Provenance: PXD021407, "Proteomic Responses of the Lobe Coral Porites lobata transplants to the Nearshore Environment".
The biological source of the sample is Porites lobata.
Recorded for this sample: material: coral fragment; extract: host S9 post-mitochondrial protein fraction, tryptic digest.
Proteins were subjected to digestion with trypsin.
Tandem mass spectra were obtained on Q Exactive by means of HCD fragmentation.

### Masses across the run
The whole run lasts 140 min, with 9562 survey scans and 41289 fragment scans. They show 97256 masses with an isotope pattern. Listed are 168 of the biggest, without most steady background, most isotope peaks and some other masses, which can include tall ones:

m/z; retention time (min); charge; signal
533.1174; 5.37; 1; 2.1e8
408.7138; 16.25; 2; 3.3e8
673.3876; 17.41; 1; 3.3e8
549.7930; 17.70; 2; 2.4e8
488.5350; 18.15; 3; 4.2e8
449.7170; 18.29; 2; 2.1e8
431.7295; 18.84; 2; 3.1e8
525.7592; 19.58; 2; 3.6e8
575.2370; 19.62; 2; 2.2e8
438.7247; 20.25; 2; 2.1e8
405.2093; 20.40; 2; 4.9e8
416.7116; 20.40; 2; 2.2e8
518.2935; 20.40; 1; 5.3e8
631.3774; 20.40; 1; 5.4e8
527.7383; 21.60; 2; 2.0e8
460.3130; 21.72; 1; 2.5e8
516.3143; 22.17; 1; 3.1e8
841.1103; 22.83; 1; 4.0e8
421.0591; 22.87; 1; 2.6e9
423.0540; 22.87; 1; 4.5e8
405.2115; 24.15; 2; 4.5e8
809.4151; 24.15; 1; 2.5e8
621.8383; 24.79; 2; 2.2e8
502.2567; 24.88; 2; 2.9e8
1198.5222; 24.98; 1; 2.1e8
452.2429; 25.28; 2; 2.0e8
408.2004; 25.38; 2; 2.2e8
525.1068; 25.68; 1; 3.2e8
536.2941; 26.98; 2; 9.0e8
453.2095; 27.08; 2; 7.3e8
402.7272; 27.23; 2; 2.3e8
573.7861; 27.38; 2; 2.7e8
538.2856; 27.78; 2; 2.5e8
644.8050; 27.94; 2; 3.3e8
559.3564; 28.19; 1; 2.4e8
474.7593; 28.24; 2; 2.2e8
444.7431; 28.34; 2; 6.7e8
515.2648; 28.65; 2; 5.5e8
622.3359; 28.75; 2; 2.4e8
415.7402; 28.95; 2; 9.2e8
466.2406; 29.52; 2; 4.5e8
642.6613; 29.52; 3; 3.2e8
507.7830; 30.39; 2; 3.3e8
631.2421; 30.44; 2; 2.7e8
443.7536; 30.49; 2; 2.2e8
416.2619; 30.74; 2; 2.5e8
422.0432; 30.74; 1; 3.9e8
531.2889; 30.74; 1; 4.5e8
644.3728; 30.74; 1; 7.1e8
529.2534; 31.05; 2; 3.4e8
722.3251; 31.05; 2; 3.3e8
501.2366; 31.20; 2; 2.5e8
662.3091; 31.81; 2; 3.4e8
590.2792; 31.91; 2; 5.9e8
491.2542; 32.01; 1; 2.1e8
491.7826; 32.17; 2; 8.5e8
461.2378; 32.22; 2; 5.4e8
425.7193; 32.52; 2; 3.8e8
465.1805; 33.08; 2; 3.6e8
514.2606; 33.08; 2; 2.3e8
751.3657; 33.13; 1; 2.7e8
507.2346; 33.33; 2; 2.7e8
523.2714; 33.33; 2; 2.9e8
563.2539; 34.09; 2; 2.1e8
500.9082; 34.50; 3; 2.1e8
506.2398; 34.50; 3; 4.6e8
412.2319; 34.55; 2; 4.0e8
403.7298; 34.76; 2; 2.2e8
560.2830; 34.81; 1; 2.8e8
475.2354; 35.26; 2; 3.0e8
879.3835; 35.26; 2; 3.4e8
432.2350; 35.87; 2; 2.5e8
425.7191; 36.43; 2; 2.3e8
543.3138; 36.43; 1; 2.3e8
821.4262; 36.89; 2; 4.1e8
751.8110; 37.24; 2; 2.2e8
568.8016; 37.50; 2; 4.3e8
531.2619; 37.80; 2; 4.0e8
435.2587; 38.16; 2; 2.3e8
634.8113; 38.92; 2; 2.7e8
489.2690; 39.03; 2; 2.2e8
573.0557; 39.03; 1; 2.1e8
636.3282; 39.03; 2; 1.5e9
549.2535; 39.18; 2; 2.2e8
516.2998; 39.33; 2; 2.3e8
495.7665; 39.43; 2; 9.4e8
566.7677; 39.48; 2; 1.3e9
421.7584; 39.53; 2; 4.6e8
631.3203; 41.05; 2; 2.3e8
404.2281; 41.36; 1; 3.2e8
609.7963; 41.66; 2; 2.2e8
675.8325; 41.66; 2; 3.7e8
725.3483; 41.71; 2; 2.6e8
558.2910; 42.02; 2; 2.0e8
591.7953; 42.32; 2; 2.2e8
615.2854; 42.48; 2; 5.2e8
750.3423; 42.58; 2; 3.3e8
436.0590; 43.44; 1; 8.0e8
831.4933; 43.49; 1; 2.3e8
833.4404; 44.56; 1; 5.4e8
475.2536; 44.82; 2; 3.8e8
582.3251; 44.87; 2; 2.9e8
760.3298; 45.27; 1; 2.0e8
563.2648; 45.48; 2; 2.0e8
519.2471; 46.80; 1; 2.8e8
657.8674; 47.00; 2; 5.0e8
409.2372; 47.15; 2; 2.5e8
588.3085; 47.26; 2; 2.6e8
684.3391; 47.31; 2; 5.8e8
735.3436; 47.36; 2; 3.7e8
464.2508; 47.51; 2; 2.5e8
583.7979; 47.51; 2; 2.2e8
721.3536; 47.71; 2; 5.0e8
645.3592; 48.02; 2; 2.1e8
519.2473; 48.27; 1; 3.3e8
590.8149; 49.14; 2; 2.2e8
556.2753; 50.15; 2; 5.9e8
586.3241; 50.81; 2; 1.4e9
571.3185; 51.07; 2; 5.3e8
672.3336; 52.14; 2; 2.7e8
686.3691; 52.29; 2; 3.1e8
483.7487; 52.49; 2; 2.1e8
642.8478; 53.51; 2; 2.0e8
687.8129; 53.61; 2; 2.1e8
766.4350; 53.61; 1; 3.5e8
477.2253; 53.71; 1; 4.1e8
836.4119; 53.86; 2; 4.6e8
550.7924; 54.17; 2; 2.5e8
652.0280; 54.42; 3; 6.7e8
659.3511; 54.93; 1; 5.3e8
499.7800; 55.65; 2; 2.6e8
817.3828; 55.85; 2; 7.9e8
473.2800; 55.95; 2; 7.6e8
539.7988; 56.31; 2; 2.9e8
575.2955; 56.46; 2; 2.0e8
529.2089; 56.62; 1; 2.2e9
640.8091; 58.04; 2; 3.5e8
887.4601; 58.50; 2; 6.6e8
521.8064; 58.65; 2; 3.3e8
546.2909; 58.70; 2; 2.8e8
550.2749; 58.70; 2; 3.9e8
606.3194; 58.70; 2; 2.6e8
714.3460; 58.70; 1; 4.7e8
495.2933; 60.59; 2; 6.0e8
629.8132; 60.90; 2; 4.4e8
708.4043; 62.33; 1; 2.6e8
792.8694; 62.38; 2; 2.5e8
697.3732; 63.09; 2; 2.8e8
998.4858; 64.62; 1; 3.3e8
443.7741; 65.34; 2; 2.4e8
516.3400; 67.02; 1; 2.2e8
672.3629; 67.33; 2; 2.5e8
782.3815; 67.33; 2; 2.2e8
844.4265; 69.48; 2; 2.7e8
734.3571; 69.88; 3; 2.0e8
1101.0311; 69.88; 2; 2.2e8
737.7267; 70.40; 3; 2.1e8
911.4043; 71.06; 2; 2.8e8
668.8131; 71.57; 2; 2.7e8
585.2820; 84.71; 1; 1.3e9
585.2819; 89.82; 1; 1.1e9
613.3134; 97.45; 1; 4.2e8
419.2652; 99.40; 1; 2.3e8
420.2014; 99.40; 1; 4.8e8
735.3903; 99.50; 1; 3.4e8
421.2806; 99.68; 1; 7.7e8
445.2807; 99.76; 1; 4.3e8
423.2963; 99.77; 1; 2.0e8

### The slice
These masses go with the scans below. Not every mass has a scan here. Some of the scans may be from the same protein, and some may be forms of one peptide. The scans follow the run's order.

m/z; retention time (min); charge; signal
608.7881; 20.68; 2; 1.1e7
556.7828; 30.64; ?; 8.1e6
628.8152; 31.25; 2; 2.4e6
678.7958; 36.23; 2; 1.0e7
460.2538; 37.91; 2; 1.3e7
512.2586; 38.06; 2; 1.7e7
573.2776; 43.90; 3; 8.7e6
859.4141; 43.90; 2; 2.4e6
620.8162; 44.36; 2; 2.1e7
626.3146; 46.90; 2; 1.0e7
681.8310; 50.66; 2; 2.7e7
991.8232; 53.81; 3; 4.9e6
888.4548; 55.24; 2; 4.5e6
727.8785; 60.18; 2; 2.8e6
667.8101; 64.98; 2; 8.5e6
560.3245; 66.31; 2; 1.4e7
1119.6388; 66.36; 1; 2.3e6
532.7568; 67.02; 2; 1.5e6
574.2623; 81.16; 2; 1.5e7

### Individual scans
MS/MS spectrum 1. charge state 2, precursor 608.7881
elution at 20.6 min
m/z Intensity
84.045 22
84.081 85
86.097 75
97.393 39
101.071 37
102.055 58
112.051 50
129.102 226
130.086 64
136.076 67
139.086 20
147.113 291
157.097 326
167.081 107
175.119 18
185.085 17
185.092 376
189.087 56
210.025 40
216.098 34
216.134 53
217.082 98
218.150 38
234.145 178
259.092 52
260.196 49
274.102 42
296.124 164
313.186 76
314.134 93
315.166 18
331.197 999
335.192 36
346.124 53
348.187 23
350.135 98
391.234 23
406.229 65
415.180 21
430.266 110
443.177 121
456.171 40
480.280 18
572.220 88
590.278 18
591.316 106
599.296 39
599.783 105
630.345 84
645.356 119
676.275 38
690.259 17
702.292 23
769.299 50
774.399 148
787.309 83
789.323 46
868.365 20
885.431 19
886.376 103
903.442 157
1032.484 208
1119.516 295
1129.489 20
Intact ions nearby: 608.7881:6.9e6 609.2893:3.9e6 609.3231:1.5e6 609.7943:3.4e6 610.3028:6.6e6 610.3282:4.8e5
Peaks accounted for:
84.045,E-18 immonium
84.081,K-17 immonium
101.071,Q immonium
102.055,E immonium
129.102,y1-18
130.086,y1-17
147.113,y1
157.097,a2
167.081,b2-18
185.092,b2
189.087,int SE-28
216.098,int SQ
216.134,y2-18
217.082,int SE
234.145,y2
259.092,int EE
296.124,b3-18
313.186,y3-18
314.134,b3
315.166,int SQV
331.197,y3
346.124,int SEE
415.180,a4
430.266,y4
443.177,b4
572.220,b5
599.783,parent-18^2+
645.356,y6
769.299,b7-18
774.399,y7
787.309,b7
868.365,b8-18
885.431,y8-18
886.376,b8
903.442,y8
1032.484,y9
1119.516,y10
Putative IDs: {"PSEEESQVPSK": 0.99}
From: PX domain-containing protein (PLOB_00030822, A0ABN8MX03)

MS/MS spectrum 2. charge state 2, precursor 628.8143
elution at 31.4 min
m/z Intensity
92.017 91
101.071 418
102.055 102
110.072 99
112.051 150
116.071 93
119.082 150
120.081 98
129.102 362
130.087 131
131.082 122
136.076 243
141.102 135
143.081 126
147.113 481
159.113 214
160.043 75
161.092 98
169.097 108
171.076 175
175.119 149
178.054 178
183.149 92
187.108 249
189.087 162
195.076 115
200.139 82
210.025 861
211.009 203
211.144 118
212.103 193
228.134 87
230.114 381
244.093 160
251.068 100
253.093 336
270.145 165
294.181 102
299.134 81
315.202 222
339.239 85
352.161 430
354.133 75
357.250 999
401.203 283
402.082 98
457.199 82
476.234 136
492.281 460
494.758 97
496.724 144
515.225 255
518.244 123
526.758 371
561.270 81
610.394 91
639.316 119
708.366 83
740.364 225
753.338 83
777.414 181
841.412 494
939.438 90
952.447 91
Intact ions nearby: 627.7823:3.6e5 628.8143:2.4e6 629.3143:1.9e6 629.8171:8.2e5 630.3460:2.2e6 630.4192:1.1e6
Peaks accounted for:
101.071,Q immonium
120.081,F immonium
129.102,y1-18
130.087,y1-17
147.113,y1
159.113,a2
169.097,b2-18
187.108,b2
270.145,b3-18
294.181,y2
476.234,y8-18^2+
492.281,y4
526.758,y9-18^2+
639.316,y5
740.364,y6
777.414,y7-64
841.412,y7
952.447,y8-17
Putative IDs: {"VSTQTTM[Oxidation]PTFK": 0.99}
From: PX domain-containing protein (PLOB_00030822, A0ABN8MX03)

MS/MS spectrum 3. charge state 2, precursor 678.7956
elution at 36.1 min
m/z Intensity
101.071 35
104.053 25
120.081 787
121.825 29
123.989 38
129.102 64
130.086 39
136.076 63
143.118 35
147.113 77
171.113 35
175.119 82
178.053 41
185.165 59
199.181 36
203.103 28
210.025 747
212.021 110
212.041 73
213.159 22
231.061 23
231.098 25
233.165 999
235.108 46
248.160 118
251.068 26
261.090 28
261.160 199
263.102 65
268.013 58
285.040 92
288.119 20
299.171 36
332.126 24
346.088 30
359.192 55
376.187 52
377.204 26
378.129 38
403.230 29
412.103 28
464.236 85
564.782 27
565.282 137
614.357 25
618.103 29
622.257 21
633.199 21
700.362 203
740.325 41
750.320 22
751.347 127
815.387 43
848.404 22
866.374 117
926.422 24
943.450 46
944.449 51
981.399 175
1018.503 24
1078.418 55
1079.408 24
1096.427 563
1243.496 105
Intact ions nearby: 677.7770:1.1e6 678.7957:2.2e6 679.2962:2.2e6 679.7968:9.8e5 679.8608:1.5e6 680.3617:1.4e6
Peaks accounted for:
120.081,F immonium
129.102,y1-18
130.086,y1-17
147.113,y1
203.103,int ET-28
231.061,int DD
231.098,int ET
233.165,a2
235.108,int FD-28
248.160,y2
261.160,b2
263.102,int FD
288.119,int ADT
346.088,int DDD
359.192,y3-18
376.187,b3
377.204,y3
378.129,int FDD
464.236,y4
565.282,y5
622.257,y11^2+
751.347,y7
866.374,y8
981.399,y9
1078.418,y10-18
1079.408,y10-17
1096.427,y10
1243.496,y11
Putative IDs: {"LFDDDADTSETK": 0.99}
From: PX domain-containing protein (PLOB_00030822, A0ABN8MX03)

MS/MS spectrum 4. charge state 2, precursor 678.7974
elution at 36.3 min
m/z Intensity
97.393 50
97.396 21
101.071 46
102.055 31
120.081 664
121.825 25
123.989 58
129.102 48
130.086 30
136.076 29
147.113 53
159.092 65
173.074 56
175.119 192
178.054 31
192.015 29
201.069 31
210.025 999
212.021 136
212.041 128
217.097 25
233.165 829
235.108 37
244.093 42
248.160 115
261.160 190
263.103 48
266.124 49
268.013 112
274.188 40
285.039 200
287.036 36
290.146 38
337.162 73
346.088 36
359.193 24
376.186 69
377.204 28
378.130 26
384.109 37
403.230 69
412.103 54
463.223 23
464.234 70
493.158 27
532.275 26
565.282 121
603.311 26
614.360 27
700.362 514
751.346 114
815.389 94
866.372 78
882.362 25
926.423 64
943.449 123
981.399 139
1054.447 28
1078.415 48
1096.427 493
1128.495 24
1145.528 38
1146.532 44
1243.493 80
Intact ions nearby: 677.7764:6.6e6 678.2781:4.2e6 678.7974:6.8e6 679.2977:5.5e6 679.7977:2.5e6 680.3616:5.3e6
Same precursor as scan 3 and at about the same time. The peaks in common include scan 3's y3, y4, y5, y7, y8, y9, y10 and y11.
Peaks accounted for:
102.055,E immonium
120.081,F immonium
129.102,y1-18
130.086,y1-17
147.113,y1
233.165,a2
235.108,int FD-28
248.160,y2
261.160,b2
263.103,int FD
346.088,int DDD
359.193,y3-18
376.186,b3
377.204,y3
378.130,int FDD
464.234,y4
493.158,int FDDD
565.282,y5
751.346,y7
866.372,y8
981.399,y9
1078.415,y10-18
1096.427,y10
1243.493,y11
Putative IDs: {"LFDDDADTSETK": 0.99}
From: PX domain-containing protein (PLOB_00030822, A0ABN8MX03)

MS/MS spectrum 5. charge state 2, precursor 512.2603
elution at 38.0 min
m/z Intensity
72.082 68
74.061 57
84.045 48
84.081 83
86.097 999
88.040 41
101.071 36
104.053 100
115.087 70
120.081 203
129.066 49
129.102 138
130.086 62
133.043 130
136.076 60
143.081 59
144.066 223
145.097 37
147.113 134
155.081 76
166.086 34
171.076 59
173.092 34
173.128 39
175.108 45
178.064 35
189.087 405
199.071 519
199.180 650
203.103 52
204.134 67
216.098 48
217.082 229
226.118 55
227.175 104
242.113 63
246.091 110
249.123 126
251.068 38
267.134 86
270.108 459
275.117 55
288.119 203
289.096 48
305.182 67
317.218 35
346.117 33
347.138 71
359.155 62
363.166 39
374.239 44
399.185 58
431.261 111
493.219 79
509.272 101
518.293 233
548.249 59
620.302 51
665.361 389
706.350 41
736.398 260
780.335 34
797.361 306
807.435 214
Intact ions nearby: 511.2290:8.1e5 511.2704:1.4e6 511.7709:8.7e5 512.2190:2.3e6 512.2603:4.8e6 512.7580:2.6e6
Peaks accounted for:
74.061,T immonium
84.081,K-17 immonium
86.097,L/I immonium
88.040,a1
115.087,int AA-28
120.081,F immonium
129.102,y1-18
130.086,y1-17
143.081,int AA
145.097,int TA-28
147.113,y1
155.081,int TA-18
173.092,int TA
189.087,a2
199.071,b2-18
217.082,b2
270.108,b3-18
288.119,b3
317.218,y3
359.155,b4
363.166,int AFSG
374.239,y4
431.261,y5
518.293,y6
665.361,y7
736.398,y8
807.435,y9
Putative IDs: {"DTAAFSGGGLK": 0.99}
From: PX domain-containing protein (PLOB_00030822, A0ABN8MX03)

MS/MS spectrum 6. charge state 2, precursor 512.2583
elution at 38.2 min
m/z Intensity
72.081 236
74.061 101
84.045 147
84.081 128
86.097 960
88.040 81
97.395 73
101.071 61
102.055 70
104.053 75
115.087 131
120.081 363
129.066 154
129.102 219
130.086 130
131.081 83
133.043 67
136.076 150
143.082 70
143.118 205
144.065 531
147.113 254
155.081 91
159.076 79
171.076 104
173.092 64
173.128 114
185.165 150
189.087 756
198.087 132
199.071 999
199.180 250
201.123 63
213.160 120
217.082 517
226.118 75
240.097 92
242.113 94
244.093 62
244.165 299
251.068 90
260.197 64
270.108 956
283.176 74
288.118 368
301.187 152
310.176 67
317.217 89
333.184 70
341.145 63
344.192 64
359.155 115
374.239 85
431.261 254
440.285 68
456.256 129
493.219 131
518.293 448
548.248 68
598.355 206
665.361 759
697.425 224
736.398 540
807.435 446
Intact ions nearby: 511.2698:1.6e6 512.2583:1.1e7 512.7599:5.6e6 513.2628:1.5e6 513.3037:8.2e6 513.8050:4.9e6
The same precursor as scan 5 and at about the same time. Shared peaks include that scan's y1, y3, y4, y5, y6, y7, y8 and y9.
Peaks accounted for:
74.061,T immonium
84.081,K-17 immonium
86.097,L/I immonium
88.040,a1
115.087,int AA-28
120.081,F immonium
129.102,y1-18
130.086,y1-17
143.082,int AA
147.113,y1
155.081,int TA-18
173.092,int TA
189.087,a2
199.071,b2-18
217.082,b2
260.197,y2
270.108,b3-18
288.118,b3
317.217,y3
333.184,y7^2+
341.145,b4-18
359.155,b4
374.239,y4
431.261,y5
518.293,y6
665.361,y7
736.398,y8
807.435,y9
Putative IDs: {"DTAAFSGGGLK": 0.99}
From: PX domain-containing protein (PLOB_00030822, A0ABN8MX03)

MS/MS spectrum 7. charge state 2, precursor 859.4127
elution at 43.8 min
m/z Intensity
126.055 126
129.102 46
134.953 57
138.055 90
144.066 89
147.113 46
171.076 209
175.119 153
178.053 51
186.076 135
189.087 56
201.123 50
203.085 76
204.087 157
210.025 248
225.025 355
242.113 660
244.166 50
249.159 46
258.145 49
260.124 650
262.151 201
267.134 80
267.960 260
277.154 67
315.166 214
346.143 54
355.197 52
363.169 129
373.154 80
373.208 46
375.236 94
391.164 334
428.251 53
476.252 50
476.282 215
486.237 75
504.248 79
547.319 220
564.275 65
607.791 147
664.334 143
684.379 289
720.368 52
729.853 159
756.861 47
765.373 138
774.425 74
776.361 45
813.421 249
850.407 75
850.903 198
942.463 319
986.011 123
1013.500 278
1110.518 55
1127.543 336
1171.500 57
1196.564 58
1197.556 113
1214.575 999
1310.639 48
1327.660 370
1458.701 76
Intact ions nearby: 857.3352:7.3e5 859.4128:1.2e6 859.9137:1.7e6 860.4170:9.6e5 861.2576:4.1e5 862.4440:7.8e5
Peaks accounted for:
171.076,b2-18
175.119,y1
189.087,b2
201.123,int LS
203.085,int AM
242.113,b3-18
260.124,b3
262.151,y2
315.166,int LSN
363.169,a4
373.154,b4-18
373.208,int ATLS
375.236,y3
391.164,b4
476.252,a5
476.282,y4
486.237,b5-18
504.248,b5
547.319,y5
564.275,y10^2+
607.791,y11^2+
664.334,y12^2+
684.379,y6
729.853,y13^2+
756.861,y14-17^2+
765.373,y14^2+
776.361,b8
813.421,y7
850.407,parent-18^2+
850.903,parent-17^2+
942.463,y8
1013.500,y9
1110.518,y10-17
1127.543,y10
1171.500,b11
1196.564,y11-18
1197.556,y11-17
1214.575,y11
1310.639,y12-17
1327.660,y12
1458.701,y13
Putative IDs: {"STAMLSNAEEHATLSR": 0.99}
From: PX domain-containing protein (PLOB_00030822, A0ABN8MX03)

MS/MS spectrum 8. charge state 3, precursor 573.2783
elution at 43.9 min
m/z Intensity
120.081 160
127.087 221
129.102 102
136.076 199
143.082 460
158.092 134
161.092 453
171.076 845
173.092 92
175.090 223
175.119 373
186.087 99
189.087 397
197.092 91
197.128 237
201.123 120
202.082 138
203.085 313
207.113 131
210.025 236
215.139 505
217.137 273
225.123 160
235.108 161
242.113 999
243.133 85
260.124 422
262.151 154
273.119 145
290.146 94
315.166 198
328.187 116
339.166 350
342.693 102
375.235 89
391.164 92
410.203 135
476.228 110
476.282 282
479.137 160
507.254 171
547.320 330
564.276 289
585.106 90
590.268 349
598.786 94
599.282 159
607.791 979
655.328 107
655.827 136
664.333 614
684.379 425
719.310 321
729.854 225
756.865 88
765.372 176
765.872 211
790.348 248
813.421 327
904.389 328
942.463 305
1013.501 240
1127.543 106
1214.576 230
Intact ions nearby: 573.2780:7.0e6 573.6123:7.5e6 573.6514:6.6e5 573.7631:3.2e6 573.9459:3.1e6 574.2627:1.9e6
Same neutral mass as scan 7, in a different charge state and at about the same time. Recurring here: that scan's y9, y10, y10^2+, y11, y11^2+, y12^2+, y13^2+ and y14^2+.
Peaks accounted for:
158.092,y1-17
161.092,a2
171.076,b2-18
173.092,int TA
175.090,int AM-28
175.119,y1
186.087,int NA
189.087,b2
197.128,int TL-18
201.123,int LS
202.082,int SN
203.085,int AM
215.139,int TL
242.113,b3-18
260.124,b3
262.151,y2
273.119,int SNA
315.166,int LSN
342.693,y6^2+
375.235,y3
391.164,b4
476.282,y4
507.254,y9^2+
547.320,y5
564.276,y10^2+
598.786,y11-18^2+
599.282,y11-17^2+
607.791,y11^2+
655.328,y12-18^2+
655.827,y12-17^2+
664.333,y12^2+
684.379,y6
729.854,y13^2+
756.865,y14-17^2+
765.372,y14^2+
765.872,y14^2+ isotope
813.421,y7
942.463,y8
1013.501,y9
1127.543,y10
1214.576,y11
Putative IDs: {"STAMLSNAEEHATLSR": 0.99}
From: PX domain-containing protein (PLOB_00030822, A0ABN8MX03)

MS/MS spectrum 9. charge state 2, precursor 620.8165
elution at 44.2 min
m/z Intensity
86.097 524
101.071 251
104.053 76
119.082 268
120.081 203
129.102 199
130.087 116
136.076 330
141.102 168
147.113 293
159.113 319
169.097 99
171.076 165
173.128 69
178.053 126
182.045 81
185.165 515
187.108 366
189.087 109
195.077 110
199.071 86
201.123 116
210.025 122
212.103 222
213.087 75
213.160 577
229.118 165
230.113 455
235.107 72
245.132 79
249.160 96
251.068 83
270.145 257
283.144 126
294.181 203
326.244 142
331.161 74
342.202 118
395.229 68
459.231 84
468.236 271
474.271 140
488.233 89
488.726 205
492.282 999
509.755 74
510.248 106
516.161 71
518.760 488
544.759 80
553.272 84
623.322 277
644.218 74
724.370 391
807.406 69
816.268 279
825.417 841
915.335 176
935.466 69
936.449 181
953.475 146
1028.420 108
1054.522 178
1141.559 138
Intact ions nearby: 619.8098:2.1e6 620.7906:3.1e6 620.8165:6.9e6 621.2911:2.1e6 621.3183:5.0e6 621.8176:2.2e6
Relative to scan 2, the neutral mass is about 16.00 Da lighter. The peaks in common include that scan's b2, y1, y2 and y4. Moved by the same mass: that scan's y5 to 623.322, y6 to 724.370, y7 to 825.417.
Peaks accounted for:
101.071,Q immonium
104.053,M immonium
120.081,F immonium
129.102,y1-18
130.087,y1-17
147.113,y1
159.113,a2
169.097,b2-18
171.076,int ST-18
187.108,b2
189.087,int ST
212.103,int TQ-18
230.113,int TQ
270.145,b3-18
294.181,y2
331.161,int TQT
395.229,y3
468.236,y8-18^2+
474.271,y4-18
492.282,y4
518.760,y9-18^2+
623.322,y5
724.370,y6
807.406,y7-18
825.417,y7
935.466,y8-18
936.449,y8-17
953.475,y8
1054.522,y9
1141.559,y10
Putative IDs: {"VSTQTTMPTFK": 0.99}
From: PX domain-containing protein (PLOB_00030822, A0ABN8MX03)

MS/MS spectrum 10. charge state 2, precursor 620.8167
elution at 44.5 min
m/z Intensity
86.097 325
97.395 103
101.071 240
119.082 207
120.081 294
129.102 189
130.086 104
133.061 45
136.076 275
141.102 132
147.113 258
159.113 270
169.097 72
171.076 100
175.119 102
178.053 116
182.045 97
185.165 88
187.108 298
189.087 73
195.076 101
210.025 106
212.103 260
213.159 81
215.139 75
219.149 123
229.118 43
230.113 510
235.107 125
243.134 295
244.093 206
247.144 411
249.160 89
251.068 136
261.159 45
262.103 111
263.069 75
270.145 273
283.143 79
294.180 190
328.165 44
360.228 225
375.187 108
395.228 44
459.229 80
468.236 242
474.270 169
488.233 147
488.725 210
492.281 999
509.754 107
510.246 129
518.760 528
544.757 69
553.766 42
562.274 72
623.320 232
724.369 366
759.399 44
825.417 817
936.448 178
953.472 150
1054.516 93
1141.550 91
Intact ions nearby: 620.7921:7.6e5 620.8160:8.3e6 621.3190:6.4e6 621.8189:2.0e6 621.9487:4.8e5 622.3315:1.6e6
The same precursor as scan 9 and at about the same time. Shared peaks include that scan's y3, y4, y5, y6, y7, y8, y9 and y10.
Peaks accounted for:
101.071,Q immonium
120.081,F immonium
129.102,y1-18
130.086,y1-17
147.113,y1
159.113,a2
169.097,b2-18
171.076,int ST-18
187.108,b2
189.087,int ST
212.103,int TQ-18
230.113,int TQ
270.145,b3-18
294.180,y2
395.228,y3
468.236,y8-18^2+
474.270,y4-18
492.281,y4
518.760,y9-18^2+
562.274,y10-18^2+
623.320,y5
724.369,y6
825.417,y7
936.448,y8-17
953.472,y8
1054.516,y9
1141.550,y10
Putative IDs: {"VSTQTTMPTFK": 0.99}
From: PX domain-containing protein (PLOB_00030822, A0ABN8MX03)

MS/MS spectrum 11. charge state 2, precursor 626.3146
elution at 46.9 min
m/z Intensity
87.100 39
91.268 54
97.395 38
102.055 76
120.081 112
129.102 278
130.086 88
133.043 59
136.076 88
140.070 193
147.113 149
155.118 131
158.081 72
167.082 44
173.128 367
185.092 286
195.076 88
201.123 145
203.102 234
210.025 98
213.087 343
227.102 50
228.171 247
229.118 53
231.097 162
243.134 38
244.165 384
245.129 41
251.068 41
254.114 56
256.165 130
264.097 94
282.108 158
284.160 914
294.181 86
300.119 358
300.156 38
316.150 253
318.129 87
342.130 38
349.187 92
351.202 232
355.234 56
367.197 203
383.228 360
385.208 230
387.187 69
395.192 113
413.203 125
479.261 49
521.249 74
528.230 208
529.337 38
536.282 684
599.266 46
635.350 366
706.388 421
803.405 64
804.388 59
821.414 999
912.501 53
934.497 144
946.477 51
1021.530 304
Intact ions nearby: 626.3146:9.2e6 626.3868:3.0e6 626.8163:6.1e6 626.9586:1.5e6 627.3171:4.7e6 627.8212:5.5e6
Peaks accounted for:
102.055,a1
120.081,F immonium
129.102,y1-18
130.086,y1-17
147.113,y1
173.128,int SI-28
201.123,int SI
203.102,a2
213.087,b2-18
229.118,int ID
231.097,b2
294.181,y2
300.119,b3-18
300.156,int IDA
316.150,int SID
318.129,b3
351.202,y3
387.187,int SIDA
413.203,b4-18
479.261,y4
528.230,b5-18
536.282,y5
599.266,b6-18
635.350,y6
706.388,y7
803.405,y8-18
804.388,y8-17
821.414,y8
934.497,y9
1021.530,y10
Putative IDs: {"ETSIDAVGQGFK": 0.99}
From: nicotinamidase (PLOB_00032858, A0ABN8NYP7)

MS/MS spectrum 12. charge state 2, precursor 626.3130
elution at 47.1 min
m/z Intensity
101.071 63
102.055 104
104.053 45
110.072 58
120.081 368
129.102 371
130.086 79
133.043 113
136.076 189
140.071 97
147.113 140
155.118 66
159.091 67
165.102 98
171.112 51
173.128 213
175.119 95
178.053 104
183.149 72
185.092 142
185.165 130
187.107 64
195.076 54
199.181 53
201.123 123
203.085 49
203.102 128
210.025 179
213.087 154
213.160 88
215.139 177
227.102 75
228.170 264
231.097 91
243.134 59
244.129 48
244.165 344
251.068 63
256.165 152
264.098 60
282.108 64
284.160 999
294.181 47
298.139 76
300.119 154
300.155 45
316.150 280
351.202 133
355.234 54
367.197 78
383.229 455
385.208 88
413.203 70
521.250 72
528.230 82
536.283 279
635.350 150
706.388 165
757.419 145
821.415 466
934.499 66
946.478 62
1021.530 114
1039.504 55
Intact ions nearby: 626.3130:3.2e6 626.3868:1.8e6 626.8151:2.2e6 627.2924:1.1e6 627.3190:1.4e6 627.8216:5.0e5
The same precursor as scan 11 and at about the same time. Recurring here: scan 11's y2, y3, y5, y6, y7, y8, y9 and y10.
Peaks accounted for:
101.071,Q immonium
102.055,a1
120.081,F immonium
129.102,y1-18
130.086,y1-17
147.113,y1
203.102,a2
213.087,b2-18
231.097,b2
294.181,y2
298.139,int SID-18
300.119,b3-18
300.155,int IDA
316.150,int SID
351.202,y3
413.203,b4-18
528.230,b5-18
536.283,y5
635.350,y6
706.388,y7
821.415,y8
934.499,y9
1021.530,y10
Putative IDs: {"ETSIDAVGQGFK": 0.99}
From: nicotinamidase (PLOB_00032858, A0ABN8NYP7)

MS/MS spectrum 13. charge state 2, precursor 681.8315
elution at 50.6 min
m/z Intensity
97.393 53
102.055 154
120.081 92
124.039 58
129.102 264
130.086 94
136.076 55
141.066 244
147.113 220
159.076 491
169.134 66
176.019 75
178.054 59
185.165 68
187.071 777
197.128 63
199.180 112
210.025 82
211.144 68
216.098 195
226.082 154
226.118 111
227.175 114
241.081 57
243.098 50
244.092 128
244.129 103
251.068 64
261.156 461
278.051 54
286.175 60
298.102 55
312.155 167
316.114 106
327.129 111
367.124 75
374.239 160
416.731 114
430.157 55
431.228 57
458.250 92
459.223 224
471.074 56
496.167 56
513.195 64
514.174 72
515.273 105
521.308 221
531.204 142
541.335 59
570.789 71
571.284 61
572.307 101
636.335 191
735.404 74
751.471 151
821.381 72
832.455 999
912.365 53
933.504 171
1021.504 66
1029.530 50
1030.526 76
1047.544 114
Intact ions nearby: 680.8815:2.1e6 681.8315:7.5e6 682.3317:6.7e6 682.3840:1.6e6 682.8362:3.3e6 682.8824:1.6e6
Peaks accounted for:
102.055,E immonium
120.081,F immonium
129.102,y1-18
130.086,y1-17
147.113,y1
159.076,a2
169.134,int PV-28
187.071,b2
197.128,int PV
216.098,int NT
226.082,int EN-18
244.092,int EN
244.129,y2-17
261.156,y2
298.102,b3-18
312.155,int PVD
316.114,b3
374.239,y3
416.731,y7^2+
430.157,b4
458.250,y8-18^2+
459.223,int PVDF
513.195,b5-18
514.174,b5-17
515.273,y9-18^2+
521.308,y4
531.204,b5
572.307,int PVDFI
636.335,y5
735.404,y6
832.455,y7
933.504,y8
1029.530,y9-18
1030.526,y9-17
1047.544,y9
Putative IDs: {"GEENTPVDFINK": 0.99}
From: PX domain-containing protein (PLOB_00030822, A0ABN8MX03)

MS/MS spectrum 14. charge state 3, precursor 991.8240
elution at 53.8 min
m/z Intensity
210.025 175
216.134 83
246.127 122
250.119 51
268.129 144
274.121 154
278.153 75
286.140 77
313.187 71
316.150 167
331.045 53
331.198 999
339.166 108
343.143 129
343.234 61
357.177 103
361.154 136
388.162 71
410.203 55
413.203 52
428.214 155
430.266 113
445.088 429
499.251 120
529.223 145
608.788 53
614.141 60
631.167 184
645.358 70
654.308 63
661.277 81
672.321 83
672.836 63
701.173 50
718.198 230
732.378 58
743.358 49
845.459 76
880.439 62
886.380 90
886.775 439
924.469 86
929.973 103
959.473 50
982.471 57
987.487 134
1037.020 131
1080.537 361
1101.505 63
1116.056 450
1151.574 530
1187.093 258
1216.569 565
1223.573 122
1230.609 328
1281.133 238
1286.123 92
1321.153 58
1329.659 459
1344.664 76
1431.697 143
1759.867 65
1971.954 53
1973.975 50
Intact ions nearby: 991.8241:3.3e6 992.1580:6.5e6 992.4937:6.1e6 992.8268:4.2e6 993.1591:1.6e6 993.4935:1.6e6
Against scan 1, this peptide measures about 1756.89 Da heavier. The peaks in common include scan 1's y3, y4 and y6.
Peaks accounted for:
216.134,y2-18
268.129,int PTS-18
286.140,int PTS
313.187,y3-18
316.150,b3
331.198,y3
357.177,int PTSA
413.203,b4
428.214,int PTSAA
430.266,y4
499.251,int PTSAAA
608.788,y11^2+
645.358,y6
654.308,b7-18
672.321,b7
672.836,y12^2+
743.358,b8
880.439,y16^2+
886.775,y26^3+
924.469,y27^3+
929.973,y17^2+
987.487,y18^2+
1037.020,y19^2+
1080.537,y20^2+
1101.505,y10-18
1116.056,y21^2+
1151.574,y22^2+
1187.093,y23^2+
1216.569,y11
1230.609,y24^2+
1281.133,y25^2+
1321.153,y26-17^2+
1329.659,y26^2+
1344.664,y12
1431.697,y13
1759.867,y16
1973.975,y18
Putative IDs: {"SDLPTSAAASVDVTNLSKPSEEESQVPSK": 0.99}
From: PX domain-containing protein (PLOB_00030822, A0ABN8MX03)

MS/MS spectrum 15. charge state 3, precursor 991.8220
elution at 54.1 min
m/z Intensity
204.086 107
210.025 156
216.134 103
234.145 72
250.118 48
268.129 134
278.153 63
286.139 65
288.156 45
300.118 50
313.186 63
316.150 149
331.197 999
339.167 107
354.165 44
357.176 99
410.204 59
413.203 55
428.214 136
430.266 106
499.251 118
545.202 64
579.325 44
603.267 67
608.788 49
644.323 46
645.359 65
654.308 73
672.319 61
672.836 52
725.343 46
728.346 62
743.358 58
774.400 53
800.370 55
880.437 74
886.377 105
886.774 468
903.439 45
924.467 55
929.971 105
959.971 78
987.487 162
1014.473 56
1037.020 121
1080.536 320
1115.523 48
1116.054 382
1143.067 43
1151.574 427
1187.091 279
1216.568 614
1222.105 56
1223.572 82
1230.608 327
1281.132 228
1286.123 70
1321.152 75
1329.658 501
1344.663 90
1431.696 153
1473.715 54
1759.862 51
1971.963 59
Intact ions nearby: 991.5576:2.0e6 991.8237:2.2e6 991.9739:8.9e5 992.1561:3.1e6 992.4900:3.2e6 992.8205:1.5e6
Same precursor as scan 14 and at about the same time. Shared peaks include that scan's y21^2+, y22^2+, y23^2+, y24^2+, y25^2+, y26^2+, y26^3+ and y27^3+.
Peaks accounted for:
216.134,y2-18
234.145,y2
268.129,int PTS-18
286.139,int PTS
288.156,a3
313.186,y3-18
316.150,b3
331.197,y3
357.176,int PTSA
413.203,b4
428.214,int PTSAA
430.266,y4
499.251,int PTSAAA
608.788,y11^2+
644.323,a7
645.359,y6
654.308,b7-18
672.319,b7
672.836,y12^2+
725.343,b8-18
743.358,b8
774.400,y7
880.437,y16^2+
886.774,y26^3+
903.439,y8
924.467,y27^3+
929.971,y17^2+
987.487,y18^2+
1014.473,y9-18
1037.020,y19^2+
1080.536,y20^2+
1115.523,b12
1116.054,y21^2+
1143.067,y22-17^2+
1151.574,y22^2+
1187.091,y23^2+
1216.568,y11
1222.105,y24-17^2+
1230.608,y24^2+
1281.132,y25^2+
1321.152,y26-17^2+
1329.658,y26^2+
1344.663,y12
1431.696,y13
1759.862,y16
Putative IDs: {"SDLPTSAAASVDVTNLSKPSEEESQVPSK": 0.99}
From: PX domain-containing protein (PLOB_00030822, A0ABN8MX03)

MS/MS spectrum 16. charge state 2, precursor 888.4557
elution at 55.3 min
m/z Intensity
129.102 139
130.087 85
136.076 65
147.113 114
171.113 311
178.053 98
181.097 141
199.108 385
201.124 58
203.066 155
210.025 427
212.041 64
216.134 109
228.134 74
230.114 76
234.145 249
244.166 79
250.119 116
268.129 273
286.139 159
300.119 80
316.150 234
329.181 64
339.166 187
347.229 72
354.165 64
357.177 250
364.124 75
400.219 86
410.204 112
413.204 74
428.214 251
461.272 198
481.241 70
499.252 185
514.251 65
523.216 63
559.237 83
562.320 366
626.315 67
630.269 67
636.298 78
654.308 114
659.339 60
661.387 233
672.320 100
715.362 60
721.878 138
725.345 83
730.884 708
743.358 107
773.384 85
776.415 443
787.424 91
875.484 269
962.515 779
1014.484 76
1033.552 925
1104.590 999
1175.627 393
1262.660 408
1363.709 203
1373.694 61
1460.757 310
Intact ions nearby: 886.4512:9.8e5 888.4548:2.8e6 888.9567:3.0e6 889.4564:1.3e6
Against scan 15, the neutral mass is about 1197.55 Da lighter. Shared peaks include that scan's b3, b4, b7, b8 and y2. Shifted by that mass, divided by the ion's charge: that scan's y12 to 147.113 (y1 here), y16 to 562.320 (y5 here), y26^2+ to 730.884 (y15^2+ here).
Peaks accounted for:
129.102,y1-18
130.087,y1-17
147.113,y1
171.113,int PT-28
181.097,int PT-18
199.108,int PT
201.124,int VT
203.066,b2
216.134,y2-18
228.134,int NL
230.114,int SAA
234.145,y2
268.129,int PTS-18
286.139,int PTS
316.150,b3
329.181,int TNL
347.229,y3
357.177,int PTSA
413.204,b4
428.214,int PTSAA
461.272,y4
499.252,int PTSAAA
514.251,b5
562.320,y5
654.308,b7-18
661.387,y6
672.320,b7
715.362,a8
721.878,y15-18^2+
725.345,b8-18
730.884,y15^2+
743.358,b8
776.415,y7
787.424,y16^2+
875.484,y8
962.515,y9
1033.552,y10
1104.590,y11
1175.627,y12
1262.660,y13
1363.709,y14
1460.757,y15
Putative IDs: {"SDLPTSAAASVDVTNLSK": 0.99}
From: PX domain-containing protein (PLOB_00030822, A0ABN8MX03)

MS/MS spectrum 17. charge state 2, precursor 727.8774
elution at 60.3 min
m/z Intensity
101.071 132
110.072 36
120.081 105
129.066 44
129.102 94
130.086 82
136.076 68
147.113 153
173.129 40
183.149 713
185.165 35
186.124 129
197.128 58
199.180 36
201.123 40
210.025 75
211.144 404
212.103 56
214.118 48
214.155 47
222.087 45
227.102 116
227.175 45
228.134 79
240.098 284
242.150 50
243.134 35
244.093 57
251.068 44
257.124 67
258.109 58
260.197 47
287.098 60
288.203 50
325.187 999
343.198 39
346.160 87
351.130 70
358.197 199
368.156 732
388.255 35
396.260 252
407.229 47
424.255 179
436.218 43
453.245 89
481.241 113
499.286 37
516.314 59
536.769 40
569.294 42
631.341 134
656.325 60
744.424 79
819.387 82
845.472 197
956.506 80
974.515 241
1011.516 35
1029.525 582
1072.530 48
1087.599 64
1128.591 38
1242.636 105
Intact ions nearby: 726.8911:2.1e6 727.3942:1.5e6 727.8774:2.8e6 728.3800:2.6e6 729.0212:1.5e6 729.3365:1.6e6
Peaks accounted for:
101.071,Q immonium
129.102,y1-18
130.086,y1-17
147.113,y1
212.103,a2
222.087,b2-18
240.098,b2
260.197,y2
351.130,b3-17
368.156,b3
388.255,y3
453.245,a4
481.241,b4
499.286,y4-17
516.314,y4
631.341,y5
744.424,y6
845.472,y7
956.506,y8-18
974.515,y8
1087.599,y9
Putative IDs: {"[Gln->pyro-Glu]-QQQIETLDQQLK": 0.99}
From: PX domain-containing protein (PLOB_00030822, A0ABN8MX03)

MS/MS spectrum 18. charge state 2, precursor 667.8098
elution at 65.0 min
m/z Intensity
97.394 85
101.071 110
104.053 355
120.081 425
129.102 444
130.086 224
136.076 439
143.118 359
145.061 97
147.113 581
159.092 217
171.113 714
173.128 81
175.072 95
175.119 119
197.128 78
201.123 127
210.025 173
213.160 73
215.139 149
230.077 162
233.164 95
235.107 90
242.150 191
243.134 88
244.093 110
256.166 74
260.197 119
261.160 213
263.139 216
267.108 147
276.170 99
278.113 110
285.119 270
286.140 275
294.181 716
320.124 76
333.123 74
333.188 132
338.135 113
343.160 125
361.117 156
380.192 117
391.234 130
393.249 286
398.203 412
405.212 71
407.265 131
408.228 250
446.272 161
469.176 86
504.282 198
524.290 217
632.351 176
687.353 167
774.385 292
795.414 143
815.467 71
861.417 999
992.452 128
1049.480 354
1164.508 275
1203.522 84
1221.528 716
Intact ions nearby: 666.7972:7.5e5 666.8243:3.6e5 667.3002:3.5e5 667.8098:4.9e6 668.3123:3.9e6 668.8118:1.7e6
Peaks accounted for:
104.053,M immonium
120.081,F immonium
129.102,y1-18
130.086,y1-17
136.076,Y immonium
143.118,a2
147.113,y1
171.113,b2
175.072,int SS
230.077,int GDG
276.170,y2-18
286.140,b3
294.181,y2
320.124,int SSY-18
338.135,int SSY
343.160,b4
361.117,int GDGM
393.249,y3
469.176,int MSSY
524.290,y4
687.353,y5
774.385,y6
861.417,y7
992.452,y8
1049.480,y9
1164.508,y10
1203.522,y11-18
1221.528,y11
Putative IDs: {"IGDGMSSYMVFK": 0.99}
From: PX domain-containing protein (PLOB_00030822, A0ABN8MX03)

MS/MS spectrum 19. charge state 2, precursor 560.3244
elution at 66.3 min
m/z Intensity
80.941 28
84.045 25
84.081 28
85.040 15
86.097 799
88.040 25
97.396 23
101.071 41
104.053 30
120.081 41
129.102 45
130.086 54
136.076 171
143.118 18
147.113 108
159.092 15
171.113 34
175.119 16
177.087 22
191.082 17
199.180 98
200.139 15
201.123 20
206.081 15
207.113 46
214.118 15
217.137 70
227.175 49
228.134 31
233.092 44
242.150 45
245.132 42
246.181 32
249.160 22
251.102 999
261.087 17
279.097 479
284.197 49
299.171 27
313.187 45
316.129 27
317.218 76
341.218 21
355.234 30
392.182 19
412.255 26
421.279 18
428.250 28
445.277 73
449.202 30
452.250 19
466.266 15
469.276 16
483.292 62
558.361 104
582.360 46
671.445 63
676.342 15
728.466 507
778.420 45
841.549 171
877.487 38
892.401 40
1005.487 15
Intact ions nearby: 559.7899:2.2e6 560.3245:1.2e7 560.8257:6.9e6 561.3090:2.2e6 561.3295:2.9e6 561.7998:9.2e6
Peaks accounted for:
84.045,Q-17 immonium
84.081,K-17 immonium
86.097,L/I immonium
88.040,a1
101.071,Q immonium
129.102,y1-18
130.086,y1-17
136.076,Y immonium
143.118,int IG-28
147.113,y1
171.113,int IG
199.180,int LI-28
227.175,int LI
242.150,int IQ
246.181,y2
251.102,a2
261.087,b2-18
279.097,b2
284.197,int IGL
299.171,int QAV
313.187,int IQA
317.218,y3
355.234,int LIQ
392.182,b3
412.255,int GLIQ
421.279,y8^2+
428.250,y4-17
445.277,y4
449.202,b4
558.361,y5
671.445,y6
728.466,y7
841.549,y8
Putative IDs: {"DYIGLIQAVK": 0.99}
From: PX domain-containing protein (PLOB_00030822, A0ABN8MX03)

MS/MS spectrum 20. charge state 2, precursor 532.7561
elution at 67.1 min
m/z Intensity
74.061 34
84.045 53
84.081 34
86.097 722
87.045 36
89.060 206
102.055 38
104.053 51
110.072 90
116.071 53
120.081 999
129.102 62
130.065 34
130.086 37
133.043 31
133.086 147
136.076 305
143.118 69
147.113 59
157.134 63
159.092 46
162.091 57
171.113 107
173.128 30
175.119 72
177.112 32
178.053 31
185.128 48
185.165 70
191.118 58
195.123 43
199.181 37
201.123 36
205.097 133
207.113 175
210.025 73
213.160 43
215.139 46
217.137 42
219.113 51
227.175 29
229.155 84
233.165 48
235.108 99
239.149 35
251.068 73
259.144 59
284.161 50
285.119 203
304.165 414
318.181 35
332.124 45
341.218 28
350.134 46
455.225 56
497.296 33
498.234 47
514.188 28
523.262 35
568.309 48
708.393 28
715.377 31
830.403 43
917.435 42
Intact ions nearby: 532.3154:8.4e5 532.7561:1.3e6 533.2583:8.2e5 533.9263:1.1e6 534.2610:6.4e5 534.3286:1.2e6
Peaks accounted for:
84.045,E-18 immonium
86.097,L/I immonium
102.055,E immonium
110.072,H immonium
120.081,F immonium
143.118,int LG-28
171.113,int LG
207.113,a2
219.113,y4-18^2+
235.108,b2
285.119,y2
318.181,int FLG
332.124,b3-18
350.134,b3
455.225,y4
568.309,y5
715.377,y6
830.403,y7
Putative IDs: {"FSDFLGLHE": 0.90}
From: PX domain-containing protein (PLOB_00030822, A0ABN8MX03)

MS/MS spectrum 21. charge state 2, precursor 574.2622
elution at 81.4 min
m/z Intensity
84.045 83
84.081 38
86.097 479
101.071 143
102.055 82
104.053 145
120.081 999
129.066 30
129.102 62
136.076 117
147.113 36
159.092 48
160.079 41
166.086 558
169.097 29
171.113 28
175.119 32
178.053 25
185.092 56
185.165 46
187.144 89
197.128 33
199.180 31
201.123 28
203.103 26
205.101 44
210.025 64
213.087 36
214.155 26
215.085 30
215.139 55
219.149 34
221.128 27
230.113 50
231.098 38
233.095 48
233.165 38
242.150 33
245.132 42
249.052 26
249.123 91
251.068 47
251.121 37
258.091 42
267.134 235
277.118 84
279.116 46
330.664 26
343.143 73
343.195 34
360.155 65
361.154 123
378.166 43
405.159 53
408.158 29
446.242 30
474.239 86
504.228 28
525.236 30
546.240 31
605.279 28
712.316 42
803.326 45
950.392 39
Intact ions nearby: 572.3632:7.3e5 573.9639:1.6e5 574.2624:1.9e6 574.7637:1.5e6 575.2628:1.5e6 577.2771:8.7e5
Peaks accounted for: nothing assigned
Putative IDs: not identified

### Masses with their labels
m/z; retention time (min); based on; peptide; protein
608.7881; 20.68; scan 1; PSEEESQVPSK; PX domain-containing protein (A0ABN8MX03)
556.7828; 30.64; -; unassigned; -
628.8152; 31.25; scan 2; VSTQTTM[Oxidation]PTFK; PX domain-containing protein (A0ABN8MX03)
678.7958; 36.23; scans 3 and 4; LFDDDADTSETK; PX domain-containing protein (A0ABN8MX03)
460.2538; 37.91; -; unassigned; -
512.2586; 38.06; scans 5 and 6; DTAAFSGGGLK; PX domain-containing protein (A0ABN8MX03)
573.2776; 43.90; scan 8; STAMLSNAEEHATLSR; PX domain-containing protein (A0ABN8MX03)
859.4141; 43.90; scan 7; STAMLSNAEEHATLSR; PX domain-containing protein (A0ABN8MX03)
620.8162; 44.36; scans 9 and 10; VSTQTTMPTFK; PX domain-containing protein (A0ABN8MX03)
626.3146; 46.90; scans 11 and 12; ETSIDAVGQGFK; nicotinamidase (A0ABN8NYP7)
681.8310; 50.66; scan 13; GEENTPVDFINK; PX domain-containing protein (A0ABN8MX03)
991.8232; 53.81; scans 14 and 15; SDLPTSAAASVDVTNLSKPSEEESQVPSK; PX domain-containing protein (A0ABN8MX03)
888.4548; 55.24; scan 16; SDLPTSAAASVDVTNLSK; PX domain-containing protein (A0ABN8MX03)
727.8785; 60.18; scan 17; [Gln->pyro-Glu]-QQQIETLDQQLK; PX domain-containing protein (A0ABN8MX03)
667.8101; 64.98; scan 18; IGDGMSSYMVFK; PX domain-containing protein (A0ABN8MX03)
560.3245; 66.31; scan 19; DYIGLIQAVK; PX domain-containing protein (A0ABN8MX03)
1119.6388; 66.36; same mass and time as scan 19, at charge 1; DYIGLIQAVK; PX domain-containing protein (A0ABN8MX03)
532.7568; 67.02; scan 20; FSDFLGLHE; PX domain-containing protein (A0ABN8MX03)
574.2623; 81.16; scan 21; unassigned; -

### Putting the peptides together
- Scans 1, 2, 3, 4, 5, 6, 7, 8, 9, 10, 13, 14, 15, 16, 17, 18, 19 and 20: 12 peptides of PX domain-containing protein (PLOB_00030822, A0ABN8MX03). These scans cover residues 11-22, 68-96, 126-148, 158-166, 198-209, 247-257, 285-296, 322-337 and 370-379 of its 494 residues.